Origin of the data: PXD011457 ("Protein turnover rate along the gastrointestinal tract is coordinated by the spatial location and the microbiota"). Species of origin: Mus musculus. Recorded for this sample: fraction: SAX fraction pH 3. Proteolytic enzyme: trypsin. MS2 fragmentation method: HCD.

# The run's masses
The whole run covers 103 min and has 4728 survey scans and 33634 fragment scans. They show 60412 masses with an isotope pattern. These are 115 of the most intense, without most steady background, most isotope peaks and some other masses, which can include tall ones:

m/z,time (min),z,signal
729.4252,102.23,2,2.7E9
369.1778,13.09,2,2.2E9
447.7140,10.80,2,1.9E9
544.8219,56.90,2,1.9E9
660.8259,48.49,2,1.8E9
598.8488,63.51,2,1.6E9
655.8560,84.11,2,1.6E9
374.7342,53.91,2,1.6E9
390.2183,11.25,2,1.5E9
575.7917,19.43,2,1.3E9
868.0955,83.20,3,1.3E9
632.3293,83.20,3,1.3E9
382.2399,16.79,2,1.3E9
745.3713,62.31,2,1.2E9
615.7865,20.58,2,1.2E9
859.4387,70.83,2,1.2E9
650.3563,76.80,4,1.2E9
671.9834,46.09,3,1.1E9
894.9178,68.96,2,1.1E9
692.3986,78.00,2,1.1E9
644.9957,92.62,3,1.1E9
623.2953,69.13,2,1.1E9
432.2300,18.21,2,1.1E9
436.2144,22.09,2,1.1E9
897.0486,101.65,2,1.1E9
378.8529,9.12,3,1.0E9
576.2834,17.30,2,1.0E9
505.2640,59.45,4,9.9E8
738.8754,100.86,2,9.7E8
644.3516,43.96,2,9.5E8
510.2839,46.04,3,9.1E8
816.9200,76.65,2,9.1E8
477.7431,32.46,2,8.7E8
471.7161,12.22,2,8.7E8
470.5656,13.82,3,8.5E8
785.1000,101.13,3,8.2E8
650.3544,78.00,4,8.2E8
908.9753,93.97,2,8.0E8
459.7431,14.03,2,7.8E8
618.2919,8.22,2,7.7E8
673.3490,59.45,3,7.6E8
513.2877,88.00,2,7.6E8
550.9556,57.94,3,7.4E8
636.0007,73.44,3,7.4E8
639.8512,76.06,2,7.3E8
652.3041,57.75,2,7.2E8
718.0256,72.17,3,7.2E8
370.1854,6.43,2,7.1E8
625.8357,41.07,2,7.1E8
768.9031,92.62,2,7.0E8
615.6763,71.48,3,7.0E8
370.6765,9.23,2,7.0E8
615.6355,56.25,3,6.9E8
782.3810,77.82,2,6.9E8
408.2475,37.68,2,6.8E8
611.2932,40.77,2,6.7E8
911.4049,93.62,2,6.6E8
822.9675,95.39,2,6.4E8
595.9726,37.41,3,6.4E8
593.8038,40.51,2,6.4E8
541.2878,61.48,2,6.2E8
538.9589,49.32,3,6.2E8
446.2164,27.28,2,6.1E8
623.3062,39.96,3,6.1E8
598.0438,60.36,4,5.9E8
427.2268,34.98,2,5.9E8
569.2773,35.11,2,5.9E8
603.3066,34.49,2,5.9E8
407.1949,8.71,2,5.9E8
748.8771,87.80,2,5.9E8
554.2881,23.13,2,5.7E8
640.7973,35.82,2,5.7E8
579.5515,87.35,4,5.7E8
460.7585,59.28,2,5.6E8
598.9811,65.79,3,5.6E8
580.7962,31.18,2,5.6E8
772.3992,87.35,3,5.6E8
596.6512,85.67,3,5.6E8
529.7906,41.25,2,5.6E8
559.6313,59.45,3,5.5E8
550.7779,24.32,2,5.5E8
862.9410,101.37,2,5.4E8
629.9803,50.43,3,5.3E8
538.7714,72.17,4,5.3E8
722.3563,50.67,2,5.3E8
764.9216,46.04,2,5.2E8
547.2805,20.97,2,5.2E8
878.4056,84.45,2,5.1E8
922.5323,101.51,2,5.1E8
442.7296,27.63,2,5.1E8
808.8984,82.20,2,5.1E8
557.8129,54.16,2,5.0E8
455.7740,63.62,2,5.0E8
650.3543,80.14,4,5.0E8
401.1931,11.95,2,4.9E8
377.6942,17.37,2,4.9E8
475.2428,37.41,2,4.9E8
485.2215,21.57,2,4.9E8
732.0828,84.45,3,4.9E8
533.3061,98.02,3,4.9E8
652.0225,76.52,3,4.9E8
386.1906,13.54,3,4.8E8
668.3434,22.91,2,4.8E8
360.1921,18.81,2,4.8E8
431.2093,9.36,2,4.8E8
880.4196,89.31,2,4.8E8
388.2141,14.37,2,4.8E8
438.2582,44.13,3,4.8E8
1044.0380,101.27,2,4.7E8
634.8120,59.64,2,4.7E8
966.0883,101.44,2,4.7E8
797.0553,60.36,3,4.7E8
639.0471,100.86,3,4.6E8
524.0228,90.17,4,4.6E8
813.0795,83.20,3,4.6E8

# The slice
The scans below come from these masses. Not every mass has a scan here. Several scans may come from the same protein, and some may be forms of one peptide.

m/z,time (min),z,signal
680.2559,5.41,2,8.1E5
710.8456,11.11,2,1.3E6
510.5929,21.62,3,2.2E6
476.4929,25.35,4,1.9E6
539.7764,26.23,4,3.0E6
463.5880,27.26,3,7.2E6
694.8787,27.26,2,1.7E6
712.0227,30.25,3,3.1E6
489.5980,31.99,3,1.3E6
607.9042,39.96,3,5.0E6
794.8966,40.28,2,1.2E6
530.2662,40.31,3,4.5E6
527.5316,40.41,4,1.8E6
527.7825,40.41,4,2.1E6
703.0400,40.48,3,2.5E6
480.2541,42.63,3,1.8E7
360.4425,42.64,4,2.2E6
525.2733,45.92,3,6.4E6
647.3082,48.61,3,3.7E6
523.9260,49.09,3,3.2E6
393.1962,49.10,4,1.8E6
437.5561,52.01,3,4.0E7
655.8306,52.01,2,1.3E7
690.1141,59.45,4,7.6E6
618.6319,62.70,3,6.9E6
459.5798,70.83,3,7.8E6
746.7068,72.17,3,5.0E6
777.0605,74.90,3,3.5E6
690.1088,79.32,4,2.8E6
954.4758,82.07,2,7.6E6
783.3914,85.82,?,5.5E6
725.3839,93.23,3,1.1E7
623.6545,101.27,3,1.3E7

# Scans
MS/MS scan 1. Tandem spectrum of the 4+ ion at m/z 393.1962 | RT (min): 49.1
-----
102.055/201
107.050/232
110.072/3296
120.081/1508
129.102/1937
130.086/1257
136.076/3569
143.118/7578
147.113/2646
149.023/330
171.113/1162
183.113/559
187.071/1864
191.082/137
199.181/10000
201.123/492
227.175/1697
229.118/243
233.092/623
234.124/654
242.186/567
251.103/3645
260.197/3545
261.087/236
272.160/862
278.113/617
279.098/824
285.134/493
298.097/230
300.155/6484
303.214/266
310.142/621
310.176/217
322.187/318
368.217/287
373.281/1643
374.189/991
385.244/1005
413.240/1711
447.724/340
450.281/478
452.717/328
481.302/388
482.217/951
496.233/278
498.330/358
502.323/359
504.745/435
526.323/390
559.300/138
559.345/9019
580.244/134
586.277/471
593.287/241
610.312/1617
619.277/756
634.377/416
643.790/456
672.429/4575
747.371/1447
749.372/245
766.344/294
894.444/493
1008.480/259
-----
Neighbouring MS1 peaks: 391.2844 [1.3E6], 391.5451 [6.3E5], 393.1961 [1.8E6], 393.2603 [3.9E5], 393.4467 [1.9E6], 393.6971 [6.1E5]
Sequences that fit: {"GLIDYNFHC(cam)FRK": "very high, 99%"}
Explained peaks: imm(H) (110.07) | imm(F) (120.08) | y1-H2O (129.10) | y1-NH3 (130.09) | imm(Y) (136.08) | a2 (143.12) | y1 (147.11) | b2 (171.11) | y2 (303.21) | y5^2 (374.19) | y6^2 (447.72) | y3 (450.28) | y7-NH3^2 (496.23) | y7^2 (504.75) | y8^2 (586.28) | y4-NH3 (593.29) | y4 (610.31) | y9^2 (643.79) | y5 (747.37) | y6 (894.44) | y7 (1008.48)

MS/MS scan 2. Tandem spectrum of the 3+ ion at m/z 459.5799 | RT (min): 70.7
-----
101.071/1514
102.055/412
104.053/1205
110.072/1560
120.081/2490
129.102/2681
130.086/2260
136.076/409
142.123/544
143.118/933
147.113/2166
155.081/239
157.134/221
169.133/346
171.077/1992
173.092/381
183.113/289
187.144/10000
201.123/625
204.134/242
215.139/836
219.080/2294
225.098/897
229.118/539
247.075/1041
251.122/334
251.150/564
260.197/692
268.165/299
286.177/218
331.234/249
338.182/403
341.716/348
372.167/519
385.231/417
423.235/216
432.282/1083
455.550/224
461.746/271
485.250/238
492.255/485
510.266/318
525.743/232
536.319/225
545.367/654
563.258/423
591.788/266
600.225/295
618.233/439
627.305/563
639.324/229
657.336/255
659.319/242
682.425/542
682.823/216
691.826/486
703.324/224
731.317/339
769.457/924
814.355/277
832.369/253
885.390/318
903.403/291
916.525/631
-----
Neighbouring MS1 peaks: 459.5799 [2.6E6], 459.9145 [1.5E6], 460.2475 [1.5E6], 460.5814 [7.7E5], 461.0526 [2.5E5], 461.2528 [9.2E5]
Sequences that fit: {"TLDMFSHITALK": "very high, 99%"}
Explained peaks: imm(M) (104.05) | imm(H) (110.07) | imm(F) (120.08) | y1-H2O (129.10) | y1-NH3 (130.09) | y1 (147.11) | internal TA-H2O (155.08) | internal TA (173.09) | a2 (187.14) | internal LD-CO (201.12) | b2 (215.14) | internal DM-CO (219.08) | internal SH (225.10) | internal LD (229.12) | internal DM (247.08) | internal HI (251.15) | y2 (260.20) | internal ITA-H2O (268.17) | internal ITA (286.18) | y3 (331.23) | internal SHI (338.18) | y6^2 (341.72) | internal FSH (372.17) | y7^2 (385.23) | internal HITA (423.24) | y4 (432.28) | internal FSHI (485.25) | y5 (545.37) | y6 (682.43) | y7 (769.46) | b7-H2O (814.36) | b7 (832.37) | y8 (916.53)

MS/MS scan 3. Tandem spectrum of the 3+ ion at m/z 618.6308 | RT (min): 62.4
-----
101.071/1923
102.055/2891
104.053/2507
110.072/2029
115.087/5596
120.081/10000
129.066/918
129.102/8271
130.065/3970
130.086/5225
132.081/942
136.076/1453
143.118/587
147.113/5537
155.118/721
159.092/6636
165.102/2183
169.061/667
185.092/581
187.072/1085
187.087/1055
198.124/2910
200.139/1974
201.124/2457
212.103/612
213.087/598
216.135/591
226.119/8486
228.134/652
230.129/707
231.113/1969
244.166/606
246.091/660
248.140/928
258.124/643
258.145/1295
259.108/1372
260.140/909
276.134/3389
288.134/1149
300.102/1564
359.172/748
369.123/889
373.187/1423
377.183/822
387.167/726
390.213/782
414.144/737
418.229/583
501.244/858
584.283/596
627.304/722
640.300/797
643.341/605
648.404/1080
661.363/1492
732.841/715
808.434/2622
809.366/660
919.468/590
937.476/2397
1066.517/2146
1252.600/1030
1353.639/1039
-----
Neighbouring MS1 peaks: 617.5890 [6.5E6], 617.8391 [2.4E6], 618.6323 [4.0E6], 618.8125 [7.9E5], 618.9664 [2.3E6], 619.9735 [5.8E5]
Sequences that fit: {"PQFQTWEEFSRAAEK": "very high, 99%"}
Explained peaks: imm(Q) (101.07) | imm(E) (102.06) | imm(F) (120.08) | y1-H2O (129.10) | y1-NH3 (130.09) | y1 (147.11) | imm(W) (159.09) | a2 (198.12) | b2 (226.12) | internal QF-CO (248.14) | y2-H2O (258.15) | internal TW-CO (260.14) | internal QF (276.13) | internal TW (288.13) | internal FQT-H2O (359.17) | b3 (373.19) | internal FQT (377.18) | y4 (418.23) | b4 (501.24) | b5-H2O (584.28) | y6 (661.36) | y12-NH3^2 (732.84) | y7 (808.43) | y8-H2O (919.47) | y8 (937.48) | y9 (1066.52) | y10 (1252.60) | y11 (1353.64)

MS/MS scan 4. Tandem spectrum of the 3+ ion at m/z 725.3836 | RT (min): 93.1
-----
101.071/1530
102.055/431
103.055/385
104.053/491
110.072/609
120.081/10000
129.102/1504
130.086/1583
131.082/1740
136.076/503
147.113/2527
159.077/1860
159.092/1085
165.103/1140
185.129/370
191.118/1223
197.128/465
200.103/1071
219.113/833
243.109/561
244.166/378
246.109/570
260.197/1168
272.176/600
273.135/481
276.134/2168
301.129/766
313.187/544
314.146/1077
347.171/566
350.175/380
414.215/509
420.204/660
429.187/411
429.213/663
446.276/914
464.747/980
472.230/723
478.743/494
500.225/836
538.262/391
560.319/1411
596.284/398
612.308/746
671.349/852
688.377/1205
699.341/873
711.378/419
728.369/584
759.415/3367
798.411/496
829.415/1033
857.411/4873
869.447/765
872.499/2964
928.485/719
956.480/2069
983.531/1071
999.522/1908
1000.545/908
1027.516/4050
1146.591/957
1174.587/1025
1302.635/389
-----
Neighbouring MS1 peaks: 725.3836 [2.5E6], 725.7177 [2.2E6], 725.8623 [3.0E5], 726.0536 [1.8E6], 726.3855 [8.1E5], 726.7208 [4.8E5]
Sequences that fit: {"SASPRTQEVAFQLAQNWIK": "very high, 99%"}
Explained peaks: imm(Q) (101.07) | imm(E) (102.06) | imm(F) (120.08) | y1-H2O (129.10) | y1-NH3 (130.09) | a2 (131.08) | y1 (147.11) | b2 (159.08) | imm(W) (159.09) | internal LA (185.13) | internal AF-CO (191.12) | internal AQ (200.10) | internal AF (219.11) | internal QN (243.11) | b3 (246.11) | y2 (260.20) | internal NW-CO (273.14) | internal FQ (276.13) | internal NW (301.13) | internal QLA (313.19) | internal AQN (314.15) | internal AFQ (347.17) | internal NWI (414.22) | b8-H2O^2 (420.20) | internal QNW (429.19) | b8^2 (429.21) | y3 (446.28) | b9^2 (478.74) | internal AQNW (500.23) | y4 (560.32) | internal PRTQE (612.31) | y5-NH3 (671.35) | y5 (688.38) | internal PRTQEV (711.38) | b7 (728.37) | y6 (759.42) | a8 (829.42) | b8 (857.41) | y7 (872.50) | a9 (928.49) | b9 (956.48) | y8-NH3 (983.53) | a10 (999.52) | b10 (1027.52) | a11 (1146.59) | b11 (1174.59) | b12 (1302.64)

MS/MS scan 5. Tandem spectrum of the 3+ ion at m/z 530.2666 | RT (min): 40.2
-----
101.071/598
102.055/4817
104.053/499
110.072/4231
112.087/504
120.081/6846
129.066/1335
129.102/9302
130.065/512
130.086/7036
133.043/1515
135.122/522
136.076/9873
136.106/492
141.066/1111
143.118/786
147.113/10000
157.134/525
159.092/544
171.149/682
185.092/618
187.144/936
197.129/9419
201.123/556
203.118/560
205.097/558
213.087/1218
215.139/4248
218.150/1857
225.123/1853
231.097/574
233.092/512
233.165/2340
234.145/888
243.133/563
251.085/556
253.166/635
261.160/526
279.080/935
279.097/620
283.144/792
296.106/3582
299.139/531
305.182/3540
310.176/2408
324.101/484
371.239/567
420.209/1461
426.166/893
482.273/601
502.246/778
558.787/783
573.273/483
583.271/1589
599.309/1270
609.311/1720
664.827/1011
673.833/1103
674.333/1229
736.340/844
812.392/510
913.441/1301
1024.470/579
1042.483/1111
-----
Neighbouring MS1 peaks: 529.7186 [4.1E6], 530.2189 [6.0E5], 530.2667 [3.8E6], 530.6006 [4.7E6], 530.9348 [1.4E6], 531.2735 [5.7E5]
Sequences that fit: {"ELETLRTYYDSAK": "very high, 99%"}
Explained peaks: a1 (102.06) | imm(R-NH3) (112.09) | y1-H2O (129.10) | y1-NH3 (130.09) | imm(Y) (136.08) | y1 (147.11) | y2-NH3 (201.12) | internal ET-H2O (213.09) | a2 (215.14) | y2 (218.15) | b2-H2O (225.12) | internal ET (231.10) | b2 (243.13) | internal YD (279.10) | y3 (305.18) | internal TLR (371.24) | y4 (420.21) | y8^2 (502.25) | y9^2 (558.79) | y5 (583.27) | y10^2 (609.31) | y11-H2O^2 (664.83) | y11^2 (673.83) | y11^2 iso1 (674.33)

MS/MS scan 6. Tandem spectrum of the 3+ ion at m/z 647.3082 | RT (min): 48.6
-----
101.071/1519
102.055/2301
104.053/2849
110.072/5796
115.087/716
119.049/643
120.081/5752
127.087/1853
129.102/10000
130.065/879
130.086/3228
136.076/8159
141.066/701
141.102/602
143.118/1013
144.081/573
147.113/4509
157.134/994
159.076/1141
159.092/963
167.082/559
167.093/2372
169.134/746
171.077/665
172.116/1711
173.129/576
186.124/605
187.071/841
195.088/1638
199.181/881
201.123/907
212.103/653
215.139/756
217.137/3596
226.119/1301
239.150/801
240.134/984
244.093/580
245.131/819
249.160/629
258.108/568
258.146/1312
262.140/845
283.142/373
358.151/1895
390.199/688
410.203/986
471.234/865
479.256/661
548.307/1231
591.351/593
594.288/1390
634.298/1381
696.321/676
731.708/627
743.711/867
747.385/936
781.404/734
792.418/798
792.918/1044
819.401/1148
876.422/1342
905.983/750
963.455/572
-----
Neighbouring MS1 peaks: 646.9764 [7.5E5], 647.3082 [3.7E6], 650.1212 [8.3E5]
Sequences that fit: {"GHYLYIETSGPQGFQDK": "high, 90%"}
Explained peaks: imm(Q) (101.07) | imm(E) (102.06) | imm(H) (110.07) | imm(F) (120.08) | y1-H2O (129.10) | y1-NH3 (130.09) | imm(Y) (136.08) | y1 (147.11) | a2 (167.09) | b2 (195.09) | internal PQ (226.12) | internal QD (244.09) | y2 (262.14) | internal GPQ (283.14) | b3 (358.15) | y3 (390.20) | y7^2 (410.20) | b4 (471.23) | y5 (594.29) | b5 (634.30) | b6 (747.39) | y7 (819.40) | b7 (876.42) | y9 (963.46)

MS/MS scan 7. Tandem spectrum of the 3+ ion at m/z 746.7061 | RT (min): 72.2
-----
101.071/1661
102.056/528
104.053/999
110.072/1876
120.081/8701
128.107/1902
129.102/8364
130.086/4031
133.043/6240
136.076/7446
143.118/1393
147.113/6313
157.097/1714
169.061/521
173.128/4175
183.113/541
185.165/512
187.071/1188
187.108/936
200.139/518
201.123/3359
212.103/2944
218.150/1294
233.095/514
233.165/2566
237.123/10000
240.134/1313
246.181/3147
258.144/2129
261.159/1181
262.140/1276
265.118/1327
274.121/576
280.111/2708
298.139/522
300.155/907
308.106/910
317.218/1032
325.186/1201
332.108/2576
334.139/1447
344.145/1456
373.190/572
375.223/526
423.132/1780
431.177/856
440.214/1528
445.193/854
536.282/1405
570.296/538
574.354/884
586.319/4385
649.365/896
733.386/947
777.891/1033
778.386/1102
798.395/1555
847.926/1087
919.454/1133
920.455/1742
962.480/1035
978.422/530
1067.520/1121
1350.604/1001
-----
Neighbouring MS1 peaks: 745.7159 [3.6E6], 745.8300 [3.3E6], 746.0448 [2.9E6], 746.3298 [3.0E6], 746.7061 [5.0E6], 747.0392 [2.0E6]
Sequences that fit: {"VTDDLVC(cam)LVYRTDQAQDVK": "high, 90%"}
Explained peaks: imm(Q) (101.07) | y1-H2O (129.10) | y1-NH3 (130.09) | imm(C(cam)) (133.04) | imm(Y) (136.08) | y1 (147.11) | a2 (173.13) | b2-H2O (183.11) | b2 (201.12) | y2 (246.18) | b3-H2O (298.14) | internal TDD (332.11) | internal DDL (344.15) | internal LVC(cam) (373.19) | b4 (431.18) | internal TDDL (445.19) | y13^2 (798.40) | y14^2 (847.93)

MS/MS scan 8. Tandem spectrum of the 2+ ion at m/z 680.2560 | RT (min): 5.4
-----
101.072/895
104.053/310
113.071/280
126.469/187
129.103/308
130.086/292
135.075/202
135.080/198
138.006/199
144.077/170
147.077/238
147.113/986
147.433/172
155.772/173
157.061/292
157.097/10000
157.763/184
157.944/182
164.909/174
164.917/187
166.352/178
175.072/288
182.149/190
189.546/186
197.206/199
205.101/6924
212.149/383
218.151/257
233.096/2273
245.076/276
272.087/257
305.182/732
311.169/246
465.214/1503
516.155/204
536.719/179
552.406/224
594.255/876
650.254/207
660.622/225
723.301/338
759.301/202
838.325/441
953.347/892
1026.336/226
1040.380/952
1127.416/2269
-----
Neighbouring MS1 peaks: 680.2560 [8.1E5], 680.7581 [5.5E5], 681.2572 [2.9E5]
Sequences that fit: {"TMSSDDEEC(cam)SAK": "very high, 99%"}
Explained peaks: imm(M) (104.05) | y1-H2O (129.10) | y1-NH3 (130.09) | internal SS-CO (147.08) | y1 (147.11) | internal SS-H2O (157.06) | internal SS (175.07) | a2 (205.10) | y2 (218.15) | b2 (233.10) | internal DE (245.08) | y3 (305.18) | y4 (465.21) | y5 (594.26) | y6 (723.30) | y7 (838.33) | y8 (953.35) | y9 (1040.38) | y10 (1127.42)

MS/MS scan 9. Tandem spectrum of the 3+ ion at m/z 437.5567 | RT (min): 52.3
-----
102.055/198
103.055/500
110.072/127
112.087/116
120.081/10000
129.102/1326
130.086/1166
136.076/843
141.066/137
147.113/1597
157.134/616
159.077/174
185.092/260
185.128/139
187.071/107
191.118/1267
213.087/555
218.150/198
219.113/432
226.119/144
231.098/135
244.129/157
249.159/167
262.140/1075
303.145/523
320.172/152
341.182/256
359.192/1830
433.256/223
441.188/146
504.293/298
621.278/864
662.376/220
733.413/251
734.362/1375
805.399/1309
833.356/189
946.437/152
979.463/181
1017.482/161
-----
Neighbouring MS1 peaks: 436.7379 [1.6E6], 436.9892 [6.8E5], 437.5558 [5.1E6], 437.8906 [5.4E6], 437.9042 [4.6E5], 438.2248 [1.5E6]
Sequences that fit: {"FAIYRWDPDK": "very high, 99%"}
Explained peaks: imm(R-NH3) (112.09) | imm(F) (120.08) | y1-H2O (129.10) | y1-NH3 (130.09) | imm(Y) (136.08) | y1 (147.11) | internal AI-CO (157.13) | internal DP-CO (185.09) | internal AI (185.13) | a2 (191.12) | internal DP (213.09) | b2 (219.11) | y2-H2O (244.13) | y2 (262.14) | internal YR (320.17) | y3-H2O (341.18) | y3 (359.19) | internal IYR (433.26) | internal AIYR (504.29) | internal YRWD (621.28) | y7 (979.46)

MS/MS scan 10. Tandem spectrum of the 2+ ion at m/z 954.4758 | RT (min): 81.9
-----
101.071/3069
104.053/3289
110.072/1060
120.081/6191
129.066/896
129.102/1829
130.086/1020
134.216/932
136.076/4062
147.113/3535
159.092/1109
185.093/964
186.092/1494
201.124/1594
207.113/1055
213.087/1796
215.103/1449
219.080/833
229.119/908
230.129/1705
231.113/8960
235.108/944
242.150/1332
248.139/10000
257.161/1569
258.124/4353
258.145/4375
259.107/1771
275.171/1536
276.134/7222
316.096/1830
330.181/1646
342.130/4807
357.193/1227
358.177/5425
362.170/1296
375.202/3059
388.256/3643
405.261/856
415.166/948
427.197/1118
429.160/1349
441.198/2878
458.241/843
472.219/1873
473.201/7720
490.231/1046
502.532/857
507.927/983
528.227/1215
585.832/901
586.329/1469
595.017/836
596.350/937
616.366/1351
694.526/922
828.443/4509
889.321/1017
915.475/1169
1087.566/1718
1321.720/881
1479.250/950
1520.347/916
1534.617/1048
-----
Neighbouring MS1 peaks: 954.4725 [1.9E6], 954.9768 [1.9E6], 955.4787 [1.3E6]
Sequences that fit: {"QFVDMSLATSPDEVLQK": "very high, 99%"}
Explained peaks: a1 (101.07) | imm(M) (104.05) | imm(F) (120.08) | y1-H2O (129.10) | y1-NH3 (130.09) | y1 (147.11) | internal SP (185.09) | internal SL (201.12) | internal PD (213.09) | internal VD (215.10) | internal MS (219.08) | internal EV (229.12) | internal LQ (242.15) | a2 (248.14) | y2-H2O (257.16) | b2-H2O (258.12) | y2-NH3 (258.15) | b2-NH3 (259.11) | y2 (275.17) | b2 (276.13) | internal PDE (342.13) | b3-H2O (357.19) | b3-NH3 (358.18) | internal FVD (362.17) | b3 (375.20) | y3 (388.26) | internal SPDE (429.16) | internal PDEV (441.20) | y8^2 (458.24) | b4-H2O (472.22) | b4-NH3 (473.20) | b4 (490.23) | y5 (616.37) | y7 (828.44) | y8 (915.48) | y10 (1087.57)

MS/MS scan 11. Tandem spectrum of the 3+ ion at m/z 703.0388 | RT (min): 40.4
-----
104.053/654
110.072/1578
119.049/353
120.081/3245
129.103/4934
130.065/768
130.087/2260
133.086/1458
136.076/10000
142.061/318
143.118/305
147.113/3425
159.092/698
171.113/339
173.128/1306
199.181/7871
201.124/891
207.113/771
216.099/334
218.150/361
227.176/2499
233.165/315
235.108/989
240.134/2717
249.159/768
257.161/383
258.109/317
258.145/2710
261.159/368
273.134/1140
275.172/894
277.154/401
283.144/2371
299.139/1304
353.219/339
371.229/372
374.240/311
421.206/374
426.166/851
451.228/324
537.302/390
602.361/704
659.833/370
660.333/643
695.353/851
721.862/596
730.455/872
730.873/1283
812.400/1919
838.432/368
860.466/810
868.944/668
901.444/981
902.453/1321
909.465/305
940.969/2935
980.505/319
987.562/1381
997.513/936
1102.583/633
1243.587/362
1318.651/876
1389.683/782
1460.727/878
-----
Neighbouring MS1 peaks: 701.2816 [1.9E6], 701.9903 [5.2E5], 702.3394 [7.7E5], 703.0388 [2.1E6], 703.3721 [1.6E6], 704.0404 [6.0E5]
Sequences that fit: {"ILGSLYAASEDQEKRDIAK": "very high, 99%"}
Explained peaks: y1-H2O (129.10) | y1-NH3 (130.09) | imm(Y) (136.08) | internal LG-CO (143.12) | y1 (147.11) | internal LG (171.11) | a2 (199.18) | y2-NH3 (201.12) | internal YA-CO (207.11) | y2 (218.15) | b2 (227.18) | internal YA (235.11) | internal EK-H2O (240.13) | internal LY-CO (249.16) | internal QE (258.11) | internal EK (258.15) | internal LY (277.15) | b4-H2O (353.22) | b4 (371.23) | internal GSLY (421.21) | y5 (602.36) | y11^2 (659.83) | y12^2 (695.35) | y13-H2O^2 (721.86) | y6 (730.46) | y13^2 (730.87) | y14^2 (812.40) | y15^2 (868.94) | y17^2 (940.97) | y8 (987.56) | y18^2 (997.51) | y9 (1102.58) | y11 (1318.65) | y12 (1389.68) | y13 (1460.73)
Probable second peptide in the scan: YFDAATAEYVQK [z=2] - y2 (275.17) | y3 (374.24) | b3 (426.17) | y4 (537.30) | y7 (838.43) | y8 (909.47) | y9 (980.51)

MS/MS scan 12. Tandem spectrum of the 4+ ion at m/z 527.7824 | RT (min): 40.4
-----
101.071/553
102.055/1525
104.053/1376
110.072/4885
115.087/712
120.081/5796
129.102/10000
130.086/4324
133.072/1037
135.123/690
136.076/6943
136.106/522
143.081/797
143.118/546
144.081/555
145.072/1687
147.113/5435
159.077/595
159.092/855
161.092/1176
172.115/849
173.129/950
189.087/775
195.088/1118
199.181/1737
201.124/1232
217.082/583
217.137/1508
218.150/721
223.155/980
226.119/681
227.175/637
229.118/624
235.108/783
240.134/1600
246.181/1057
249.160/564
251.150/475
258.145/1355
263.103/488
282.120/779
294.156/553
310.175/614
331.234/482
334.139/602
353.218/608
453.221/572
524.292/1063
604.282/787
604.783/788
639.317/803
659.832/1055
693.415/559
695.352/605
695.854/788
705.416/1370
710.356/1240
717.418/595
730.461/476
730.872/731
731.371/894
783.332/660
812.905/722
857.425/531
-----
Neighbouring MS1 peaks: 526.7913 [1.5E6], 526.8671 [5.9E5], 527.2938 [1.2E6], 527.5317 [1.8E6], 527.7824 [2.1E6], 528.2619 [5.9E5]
Sequences that fit: {"ILGSLYAASEDQEKRDIAK via the M+1 peak": "high, 90%"}
Explained peaks: imm(Q) (101.07) | imm(E) (102.06) | y1-H2O (129.10) | y1-NH3 (130.09) | imm(Y) (136.08) | y1 (147.11) | a2 (199.18) | y2-NH3 (201.12) | y2 (218.15) | b2 (227.18) | internal LGS-H2O (240.13) | internal LGS (258.15) | y3 (331.23) | b4-H2O (353.22) | y11^2 (659.83) | y12^2 (695.35) | y12^2 iso1 (695.85) | y6 (730.46) | y13^2 (730.87) | y13^2 iso1 (731.37)

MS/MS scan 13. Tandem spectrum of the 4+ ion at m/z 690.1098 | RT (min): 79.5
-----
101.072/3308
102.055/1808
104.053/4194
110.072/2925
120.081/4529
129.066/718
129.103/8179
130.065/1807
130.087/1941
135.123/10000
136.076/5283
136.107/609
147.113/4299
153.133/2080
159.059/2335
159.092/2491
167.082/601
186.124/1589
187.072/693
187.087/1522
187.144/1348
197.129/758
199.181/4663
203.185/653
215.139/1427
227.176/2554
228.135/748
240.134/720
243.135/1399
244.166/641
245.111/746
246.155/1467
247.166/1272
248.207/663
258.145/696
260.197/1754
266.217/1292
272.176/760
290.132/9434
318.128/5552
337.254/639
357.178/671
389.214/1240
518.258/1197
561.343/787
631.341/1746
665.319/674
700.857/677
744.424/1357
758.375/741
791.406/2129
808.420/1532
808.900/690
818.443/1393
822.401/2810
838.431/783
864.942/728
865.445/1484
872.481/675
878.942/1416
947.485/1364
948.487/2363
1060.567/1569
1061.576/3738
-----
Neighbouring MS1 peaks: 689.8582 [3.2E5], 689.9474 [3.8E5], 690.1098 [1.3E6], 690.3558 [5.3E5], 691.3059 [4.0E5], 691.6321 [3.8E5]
Sequences that fit: {"QRC(cam)LEREQQTVSQLQQLLENQK via the M+1 peak": "high, 90%"}
Explained peaks: a1 (101.07) | imm(E) (102.06) | y1-H2O (129.10) | y1-NH3 (130.09) | y1 (147.11) | y2-NH3 (258.15) | y3 (389.21) | y4 (518.26) | y5 (631.34) | b10^2 (665.32) | y6 (744.42) | b12^2 (758.38) | b13^2 (822.40) | y7 (872.48) | b14^2 (878.94) | y16-H2O^2 (948.49)

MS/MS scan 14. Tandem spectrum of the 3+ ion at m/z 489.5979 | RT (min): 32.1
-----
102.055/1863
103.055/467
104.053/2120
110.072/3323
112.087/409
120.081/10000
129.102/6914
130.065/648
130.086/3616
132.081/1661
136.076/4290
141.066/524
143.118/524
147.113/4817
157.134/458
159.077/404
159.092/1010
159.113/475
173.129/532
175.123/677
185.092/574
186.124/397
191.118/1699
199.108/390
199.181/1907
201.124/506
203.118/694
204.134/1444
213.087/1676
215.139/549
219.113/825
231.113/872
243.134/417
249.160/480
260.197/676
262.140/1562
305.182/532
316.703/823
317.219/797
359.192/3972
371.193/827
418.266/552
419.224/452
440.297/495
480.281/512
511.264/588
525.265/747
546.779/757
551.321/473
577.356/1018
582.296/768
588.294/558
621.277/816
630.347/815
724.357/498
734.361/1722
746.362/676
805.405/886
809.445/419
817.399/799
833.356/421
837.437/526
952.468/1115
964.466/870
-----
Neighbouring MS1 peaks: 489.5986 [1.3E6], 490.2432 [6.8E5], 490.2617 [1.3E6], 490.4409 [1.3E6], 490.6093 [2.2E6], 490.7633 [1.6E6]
Sequences that fit: {"LGLRHMEPDLSAK": "very high, 99%"}
Explained peaks: imm(E) (102.06) | imm(M) (104.05) | imm(H) (110.07) | imm(R-NH3) (112.09) | y1-H2O (129.10) | y1-NH3 (130.09) | a2 (143.12) | y1 (147.11) | y2-NH3 (201.12) | y3 (305.18) | y7-H2O^2 (371.19) | y4 (418.27) | b7^2 (419.22) | b4 (440.30) | b9^2 (525.27) | b5 (577.36) | y6 (630.35) | a7 (809.45) | b7 (837.44)

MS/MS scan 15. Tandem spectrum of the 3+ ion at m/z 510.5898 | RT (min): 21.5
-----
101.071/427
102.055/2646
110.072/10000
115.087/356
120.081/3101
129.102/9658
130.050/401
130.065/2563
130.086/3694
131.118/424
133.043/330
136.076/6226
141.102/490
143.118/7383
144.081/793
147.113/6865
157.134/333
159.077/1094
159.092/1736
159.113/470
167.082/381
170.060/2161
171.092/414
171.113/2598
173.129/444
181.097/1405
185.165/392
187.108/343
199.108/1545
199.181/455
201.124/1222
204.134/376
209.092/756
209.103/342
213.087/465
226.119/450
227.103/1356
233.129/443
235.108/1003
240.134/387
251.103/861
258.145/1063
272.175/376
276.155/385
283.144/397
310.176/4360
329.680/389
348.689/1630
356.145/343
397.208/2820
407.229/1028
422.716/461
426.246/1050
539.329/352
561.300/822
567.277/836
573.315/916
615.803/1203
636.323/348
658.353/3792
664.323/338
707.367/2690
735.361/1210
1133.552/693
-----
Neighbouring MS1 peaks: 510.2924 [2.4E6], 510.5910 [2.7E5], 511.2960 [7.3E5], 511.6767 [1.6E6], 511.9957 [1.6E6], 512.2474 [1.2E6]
Sequences that fit: {"GLEPPEEEKNPYK": "very high, 98%"}
Explained peaks: imm(E) (102.06) | y1-H2O (129.10) | y1-NH3 (130.09) | imm(Y) (136.08) | a2 (143.12) | y1 (147.11) | b2 (171.11) | y2 (310.18) | internal PEE (356.15) | b4 (397.21) | y3 (407.23) | y9^2 (567.28) | y10^2 (615.80) | y9 (1133.55)

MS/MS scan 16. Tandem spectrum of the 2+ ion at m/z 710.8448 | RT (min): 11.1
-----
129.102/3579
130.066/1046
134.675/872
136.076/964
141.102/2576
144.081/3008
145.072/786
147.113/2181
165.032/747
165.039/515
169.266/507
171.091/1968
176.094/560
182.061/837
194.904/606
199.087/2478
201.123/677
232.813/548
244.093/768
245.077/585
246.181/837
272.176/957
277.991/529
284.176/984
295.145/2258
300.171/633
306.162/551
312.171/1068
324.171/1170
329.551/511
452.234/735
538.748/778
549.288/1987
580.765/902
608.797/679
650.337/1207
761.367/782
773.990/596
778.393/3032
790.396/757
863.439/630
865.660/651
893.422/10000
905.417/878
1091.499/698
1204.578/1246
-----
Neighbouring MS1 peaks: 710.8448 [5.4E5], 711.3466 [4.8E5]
Sequences that fit: unknown

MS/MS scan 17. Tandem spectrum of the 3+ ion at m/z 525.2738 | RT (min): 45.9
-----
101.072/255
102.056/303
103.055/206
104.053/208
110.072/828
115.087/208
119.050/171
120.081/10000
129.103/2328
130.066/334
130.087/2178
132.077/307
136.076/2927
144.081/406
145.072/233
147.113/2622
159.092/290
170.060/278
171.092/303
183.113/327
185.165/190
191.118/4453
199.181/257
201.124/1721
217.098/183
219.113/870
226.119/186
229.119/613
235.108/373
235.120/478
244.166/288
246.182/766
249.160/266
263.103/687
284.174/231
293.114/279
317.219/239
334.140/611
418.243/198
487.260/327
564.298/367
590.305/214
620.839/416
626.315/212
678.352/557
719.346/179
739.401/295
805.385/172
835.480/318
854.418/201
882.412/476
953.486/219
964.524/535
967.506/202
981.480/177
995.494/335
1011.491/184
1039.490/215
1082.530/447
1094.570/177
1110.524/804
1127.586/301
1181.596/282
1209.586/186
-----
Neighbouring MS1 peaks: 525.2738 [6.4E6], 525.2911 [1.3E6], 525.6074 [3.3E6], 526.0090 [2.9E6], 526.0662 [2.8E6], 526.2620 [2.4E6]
Sequences that fit: {"AFDLYEQRYAAVK": "very high, 99%"}
Explained peaks: imm(Q) (101.07) | imm(E) (102.06) | imm(F) (120.08) | y1-H2O (129.10) | y1-NH3 (130.09) | imm(Y) (136.08) | y1 (147.11) | a2 (191.12) | internal DL-CO (201.12) | b2 (219.11) | internal DL (229.12) | internal YA (235.11) | y2 (246.18) | internal FD (263.10) | internal YE (293.11) | y3 (317.22) | b3 (334.14) | y7^2 (418.24) | y9^2 (564.30) | y10^2 (620.84) | y11^2 (678.35) | y7 (835.48) | y8 (964.52) | y9 (1127.59)

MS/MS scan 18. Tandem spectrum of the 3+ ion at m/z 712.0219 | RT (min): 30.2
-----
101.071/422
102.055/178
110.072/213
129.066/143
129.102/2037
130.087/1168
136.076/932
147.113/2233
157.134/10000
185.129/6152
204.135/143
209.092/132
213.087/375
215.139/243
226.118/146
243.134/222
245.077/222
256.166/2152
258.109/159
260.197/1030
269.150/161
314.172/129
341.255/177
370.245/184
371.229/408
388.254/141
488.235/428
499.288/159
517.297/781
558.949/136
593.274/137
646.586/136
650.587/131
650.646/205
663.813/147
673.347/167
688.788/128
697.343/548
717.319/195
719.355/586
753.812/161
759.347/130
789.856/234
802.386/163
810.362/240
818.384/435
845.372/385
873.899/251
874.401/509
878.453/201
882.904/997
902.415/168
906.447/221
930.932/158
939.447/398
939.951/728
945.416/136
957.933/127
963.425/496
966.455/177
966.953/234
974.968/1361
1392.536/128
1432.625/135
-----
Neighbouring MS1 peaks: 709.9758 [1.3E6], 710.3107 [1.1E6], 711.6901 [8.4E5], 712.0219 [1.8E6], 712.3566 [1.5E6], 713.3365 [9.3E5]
Sequences that fit: {"ALALEC(cam)ERVKEDSDEQIK via the M+1 peak": "very high, 99%"}
Explained peaks: imm(Q) (101.07) | imm(E) (102.06) | y1-H2O (129.10) | y1-NH3 (130.09) | y1 (147.11) | a2 (157.13) | b2 (185.13) | internal LE-CO (215.14) | internal LE (243.13) | internal ED (245.08) | b3 (256.17) | internal EQ (258.11) | y2 (260.20) | internal ALE (314.17) | y3-H2O (370.25) | y3-NH3 (371.23) | y3 (388.25) | y4-H2O (499.29) | y4 (517.30) | y6 (719.36) | y13^2 (818.38) | y14-H2O^2 (873.90) | y14-H2O^2 iso1 (874.40) | y14^2 (882.90) | y15-NH3^2 (930.93) | y15^2 (939.45) | y15^2 iso1 (939.95) | y8-H2O (945.42) | y8 (963.43) | y16-NH3^2 (966.46) | y16-NH3^2 iso1 (966.95) | y16^2 (974.97)

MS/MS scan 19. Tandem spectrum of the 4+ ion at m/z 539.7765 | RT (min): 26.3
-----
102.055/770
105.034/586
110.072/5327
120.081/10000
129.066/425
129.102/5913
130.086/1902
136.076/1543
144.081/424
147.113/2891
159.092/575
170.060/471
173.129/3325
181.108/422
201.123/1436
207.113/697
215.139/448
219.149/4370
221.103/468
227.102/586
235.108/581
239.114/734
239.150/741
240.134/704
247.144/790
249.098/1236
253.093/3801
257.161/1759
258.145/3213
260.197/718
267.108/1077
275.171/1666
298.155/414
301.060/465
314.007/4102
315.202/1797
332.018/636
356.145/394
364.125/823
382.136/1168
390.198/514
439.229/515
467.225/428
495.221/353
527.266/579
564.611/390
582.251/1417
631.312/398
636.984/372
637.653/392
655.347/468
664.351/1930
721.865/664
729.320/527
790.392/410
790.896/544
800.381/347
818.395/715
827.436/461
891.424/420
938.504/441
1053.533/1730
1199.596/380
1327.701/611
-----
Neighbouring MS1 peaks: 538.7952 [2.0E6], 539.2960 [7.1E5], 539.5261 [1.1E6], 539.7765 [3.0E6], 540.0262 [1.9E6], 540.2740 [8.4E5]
Sequences that fit: {"VFSLEHDPEEAQRVKDQK via the M+1 peak": "high, 90%"}
Explained peaks: imm(E) (102.06) | imm(H) (110.07) | imm(F) (120.08) | y1-H2O (129.10) | y1-NH3 (130.09) | y1 (147.11) | internal SL-CO (173.13) | internal SL (201.12) | internal FS-CO (207.11) | a2 (219.15) | internal PE (227.10) | internal FS (235.11) | internal EH-CO (239.11) | b2 (247.14) | internal EH-H2O (249.10) | internal HD (253.09) | y2-H2O (257.16) | y2-NH3 (258.15) | internal EH (267.11) | y2 (275.17) | internal PEE (356.15) | internal EHD-H2O (364.13) | internal EHD (382.14) | y3 (390.20) | internal SLEH (467.23) | internal LEHD (495.22) | y13^3 (527.27) | y16^3 (636.98) | y11-H2O^2 (655.35) | y11^2 (664.35) | y12^2 (721.87) | y13^2 (790.39) | y13^2 iso1 (790.90) | y11 (1327.70)

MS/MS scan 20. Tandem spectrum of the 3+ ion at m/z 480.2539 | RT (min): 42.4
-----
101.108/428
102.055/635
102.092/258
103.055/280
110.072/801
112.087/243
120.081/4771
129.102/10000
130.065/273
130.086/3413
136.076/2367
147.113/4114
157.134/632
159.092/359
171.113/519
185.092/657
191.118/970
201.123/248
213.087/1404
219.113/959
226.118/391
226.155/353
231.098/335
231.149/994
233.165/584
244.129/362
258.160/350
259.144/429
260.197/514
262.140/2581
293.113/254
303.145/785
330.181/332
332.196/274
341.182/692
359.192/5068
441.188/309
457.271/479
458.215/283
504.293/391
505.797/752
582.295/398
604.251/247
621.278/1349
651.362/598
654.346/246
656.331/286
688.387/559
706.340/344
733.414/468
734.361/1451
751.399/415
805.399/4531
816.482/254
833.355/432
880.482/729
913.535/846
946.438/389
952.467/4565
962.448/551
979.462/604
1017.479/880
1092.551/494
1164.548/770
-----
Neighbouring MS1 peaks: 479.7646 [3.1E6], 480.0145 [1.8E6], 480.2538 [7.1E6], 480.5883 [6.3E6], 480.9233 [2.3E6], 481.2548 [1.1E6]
Compared with scan 9, this peptide measures about 128.09 Da heavier. Shared peaks include scan 9's y1, y2, y3 and y7.
Sequences that fit: {"KFAIYRWDPDK": "very high, 99%"}
Explained peaks: a1 (101.11) | imm(R-NH3) (112.09) | imm(F) (120.08) | y1-H2O (129.10) | y1-NH3 (130.09) | imm(Y) (136.08) | y1 (147.11) | imm(W) (159.09) | y2-H2O (244.13) | b2-H2O (258.16) | b2-NH3 (259.14) | y2 (262.14) | b3-NH3 (330.18) | internal FAI (332.20) | y3-H2O (341.18) | y3 (359.19) | internal RWD (458.22) | internal AIYR (504.29) | y9^2 (582.30) | internal YRWD (621.28) | y7 (979.46) | y8 (1092.55)

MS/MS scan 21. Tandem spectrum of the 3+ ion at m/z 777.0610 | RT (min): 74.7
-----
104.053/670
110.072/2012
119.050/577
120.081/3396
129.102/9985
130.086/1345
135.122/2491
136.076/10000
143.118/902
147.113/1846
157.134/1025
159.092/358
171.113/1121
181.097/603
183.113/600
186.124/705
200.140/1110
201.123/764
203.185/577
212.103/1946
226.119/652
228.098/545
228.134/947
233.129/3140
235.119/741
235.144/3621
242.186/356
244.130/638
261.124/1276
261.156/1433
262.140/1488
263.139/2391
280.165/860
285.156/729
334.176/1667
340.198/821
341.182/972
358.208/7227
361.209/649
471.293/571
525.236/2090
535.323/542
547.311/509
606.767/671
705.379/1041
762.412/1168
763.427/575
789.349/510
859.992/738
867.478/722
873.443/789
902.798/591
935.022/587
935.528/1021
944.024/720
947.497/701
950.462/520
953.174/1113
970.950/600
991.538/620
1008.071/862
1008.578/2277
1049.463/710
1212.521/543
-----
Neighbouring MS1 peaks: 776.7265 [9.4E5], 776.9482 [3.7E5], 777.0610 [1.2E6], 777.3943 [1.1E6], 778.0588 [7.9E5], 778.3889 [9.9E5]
Sequences that fit: {"YPYSSRSQENILQGFSLPNK via the M+1 peak": "high, 90%"}
Explained peaks: imm(F) (120.08) | y1-H2O (129.10) | y1-NH3 (130.09) | imm(Y) (136.08) | y1 (147.11) | a2 (233.13) | y2-NH3 (244.13) | b2 (261.12) | y2 (261.16) | y3-H2O (340.20) | y3-NH3 (341.18) | y3 (358.21) | y4 (471.29) | b10^2 (606.77) | y7 (762.41) | y8-NH3 (873.44) | b10 (1212.52)

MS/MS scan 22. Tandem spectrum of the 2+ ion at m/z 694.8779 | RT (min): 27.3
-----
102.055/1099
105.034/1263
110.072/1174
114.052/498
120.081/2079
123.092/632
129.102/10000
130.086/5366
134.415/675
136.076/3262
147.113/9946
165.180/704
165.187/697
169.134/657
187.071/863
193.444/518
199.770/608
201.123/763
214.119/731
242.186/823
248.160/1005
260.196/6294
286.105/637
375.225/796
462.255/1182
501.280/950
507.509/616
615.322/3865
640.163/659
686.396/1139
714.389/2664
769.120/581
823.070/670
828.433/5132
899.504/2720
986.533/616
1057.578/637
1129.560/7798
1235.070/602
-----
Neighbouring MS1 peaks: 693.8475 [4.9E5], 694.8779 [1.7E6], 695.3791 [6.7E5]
Sequences that fit: {"RSTGVNVNVSDLK": "very high, 99%"}
Explained peaks: y1-H2O (129.10) | y1-NH3 (130.09) | y1 (147.11) | internal VN (214.12) | y2-H2O (242.19) | y2 (260.20) | y3 (375.23) | y4 (462.26) | b5 (501.28) | b6 (615.32) | a7 (686.40) | b7 (714.39) | b8 (828.43) | b11 (1129.56)

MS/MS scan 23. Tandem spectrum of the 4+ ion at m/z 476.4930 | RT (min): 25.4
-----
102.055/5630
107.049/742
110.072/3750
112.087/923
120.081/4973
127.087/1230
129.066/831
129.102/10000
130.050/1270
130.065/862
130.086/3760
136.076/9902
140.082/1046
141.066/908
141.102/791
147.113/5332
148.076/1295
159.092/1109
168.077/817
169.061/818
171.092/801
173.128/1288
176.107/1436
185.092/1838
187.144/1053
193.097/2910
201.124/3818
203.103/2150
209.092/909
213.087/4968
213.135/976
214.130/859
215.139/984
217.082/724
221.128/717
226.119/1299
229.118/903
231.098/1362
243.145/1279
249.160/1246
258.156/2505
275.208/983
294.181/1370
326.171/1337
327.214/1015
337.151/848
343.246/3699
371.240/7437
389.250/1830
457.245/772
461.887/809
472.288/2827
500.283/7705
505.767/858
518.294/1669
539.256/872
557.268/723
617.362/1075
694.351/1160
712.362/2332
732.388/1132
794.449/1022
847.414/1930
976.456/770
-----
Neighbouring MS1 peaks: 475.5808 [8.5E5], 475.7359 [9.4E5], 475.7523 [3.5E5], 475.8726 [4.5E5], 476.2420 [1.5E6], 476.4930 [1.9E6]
Sequences that fit: {"RTLEPDLTEDDVENKK via the M+1 peak": "very high, 99%"}
Explained peaks: imm(E) (102.06) | imm(R-NH3) (112.09) | y1-H2O (129.10) | y1-NH3 (130.09) | y1 (147.11) | b2 (258.16) | y2 (275.21) | internal PDL (326.17) | a3 (343.25) | b3 (371.24) | y3 (389.25) | a4 (472.29) | b4 (500.28) | y4 (518.29) | y9^2 (539.26) | y5 (617.36) | b6-H2O (694.35) | b6 (712.36) | y6 (732.39) | y7 (847.41) | y8 (976.46)

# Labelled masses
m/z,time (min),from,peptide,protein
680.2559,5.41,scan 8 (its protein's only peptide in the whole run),TMSSDDEEC(cam)SAK,Ints10 (rests on one peptide)
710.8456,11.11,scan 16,unknown,-
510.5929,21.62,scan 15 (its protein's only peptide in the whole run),GLEPPEEEKNPYK,Dnmt3a (rests on one peptide)
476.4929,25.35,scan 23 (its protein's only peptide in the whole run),RTLEPDLTEDDVENKK via the M+1 peak,Gatad2a (rests on one peptide)
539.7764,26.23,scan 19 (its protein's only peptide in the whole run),VFSLEHDPEEAQRVKDQK via the M+1 peak,Phlpp2 (rests on one peptide)
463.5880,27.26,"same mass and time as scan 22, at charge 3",RSTGVNVNVSDLK,Gdpd1
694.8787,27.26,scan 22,RSTGVNVNVSDLK,Gdpd1
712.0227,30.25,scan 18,ALALEC(cam)ERVKEDSDEQIK via the M+1 peak,Uaca
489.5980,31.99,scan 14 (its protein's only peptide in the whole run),LGLRHMEPDLSAK,Ecsit (rests on one peptide)
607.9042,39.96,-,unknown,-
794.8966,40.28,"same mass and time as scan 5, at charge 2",ELETLRTYYDSAK,Uaca
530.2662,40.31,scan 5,ELETLRTYYDSAK,Uaca
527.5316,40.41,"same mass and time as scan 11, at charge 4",ILGSLYAASEDQEKRDIAK,Ctr9
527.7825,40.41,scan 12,ILGSLYAASEDQEKRDIAK via the M+1 peak,Ctr9
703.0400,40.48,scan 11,ILGSLYAASEDQEKRDIAK,Ctr9
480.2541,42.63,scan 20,KFAIYRWDPDK,Sdhb
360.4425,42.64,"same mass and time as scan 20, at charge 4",KFAIYRWDPDK,Sdhb
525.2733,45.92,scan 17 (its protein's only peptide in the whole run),AFDLYEQRYAAVK,Tlk1 (rests on one peptide)
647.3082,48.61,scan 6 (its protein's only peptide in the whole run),GHYLYIETSGPQGFQDK,Malrd1 (rests on one peptide)
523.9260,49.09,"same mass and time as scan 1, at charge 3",GLIDYNFHC(cam)FRK,Rragc (or a close relative)
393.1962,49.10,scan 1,GLIDYNFHC(cam)FRK,Rragc (or a close relative)
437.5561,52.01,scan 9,FAIYRWDPDK,Sdhb
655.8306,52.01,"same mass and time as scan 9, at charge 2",FAIYRWDPDK,Sdhb
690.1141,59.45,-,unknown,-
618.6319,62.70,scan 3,PQFQTWEEFSRAAEK,Srp9
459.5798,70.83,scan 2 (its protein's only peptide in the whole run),TLDMFSHITALK,Phlpp2 (rests on one peptide)
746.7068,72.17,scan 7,VTDDLVC(cam)LVYRTDQAQDVK,Srp9
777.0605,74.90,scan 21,YPYSSRSQENILQGFSLPNK via the M+1 peak,Luzp1
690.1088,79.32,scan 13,QRC(cam)LEREQQTVSQLQQLLENQK via the M+1 peak,Uaca
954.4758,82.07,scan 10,QFVDMSLATSPDEVLQK,Treh
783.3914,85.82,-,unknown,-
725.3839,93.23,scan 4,SASPRTQEVAFQLAQNWIK,Treh
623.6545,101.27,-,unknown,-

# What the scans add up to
- Scans 2 and 19: 2 peptides of PH domain leucine-rich repeat-containing protein phosphatase 2 (Phlpp2, Q8BXA7). These scans cover residues 752-763 and 914-931 of its 1320 residues.
- Scans 3 and 7: 2 peptides of Signal recognition particle 9 kDa protein (Srp9, P49962). These scans cover residues 2-16 and 42-60 of its 86 residues.
- Scans 4 and 10: 2 peptides of Trehalase (Treh, Q9JLT2). These scans cover residues 50-66 and 479-497 of its 576 residues.
- Scans 5, 13 and 18: 3 peptides of Uveal autoantigen with coiled-coil domains and ankyrin repeats (Uaca, Q8CGB3). These scans cover residues 450-462, 481-498 and 1141-1162 of its 1411 residues.
- Scans 9 and 20: 2 peptides of Succinate dehydrogenase [ubiquinone] iron-sulfur subunit, mitochondrial (Sdhb, Q9CQA3). These scans cover residues 43-53 of its 282 residues.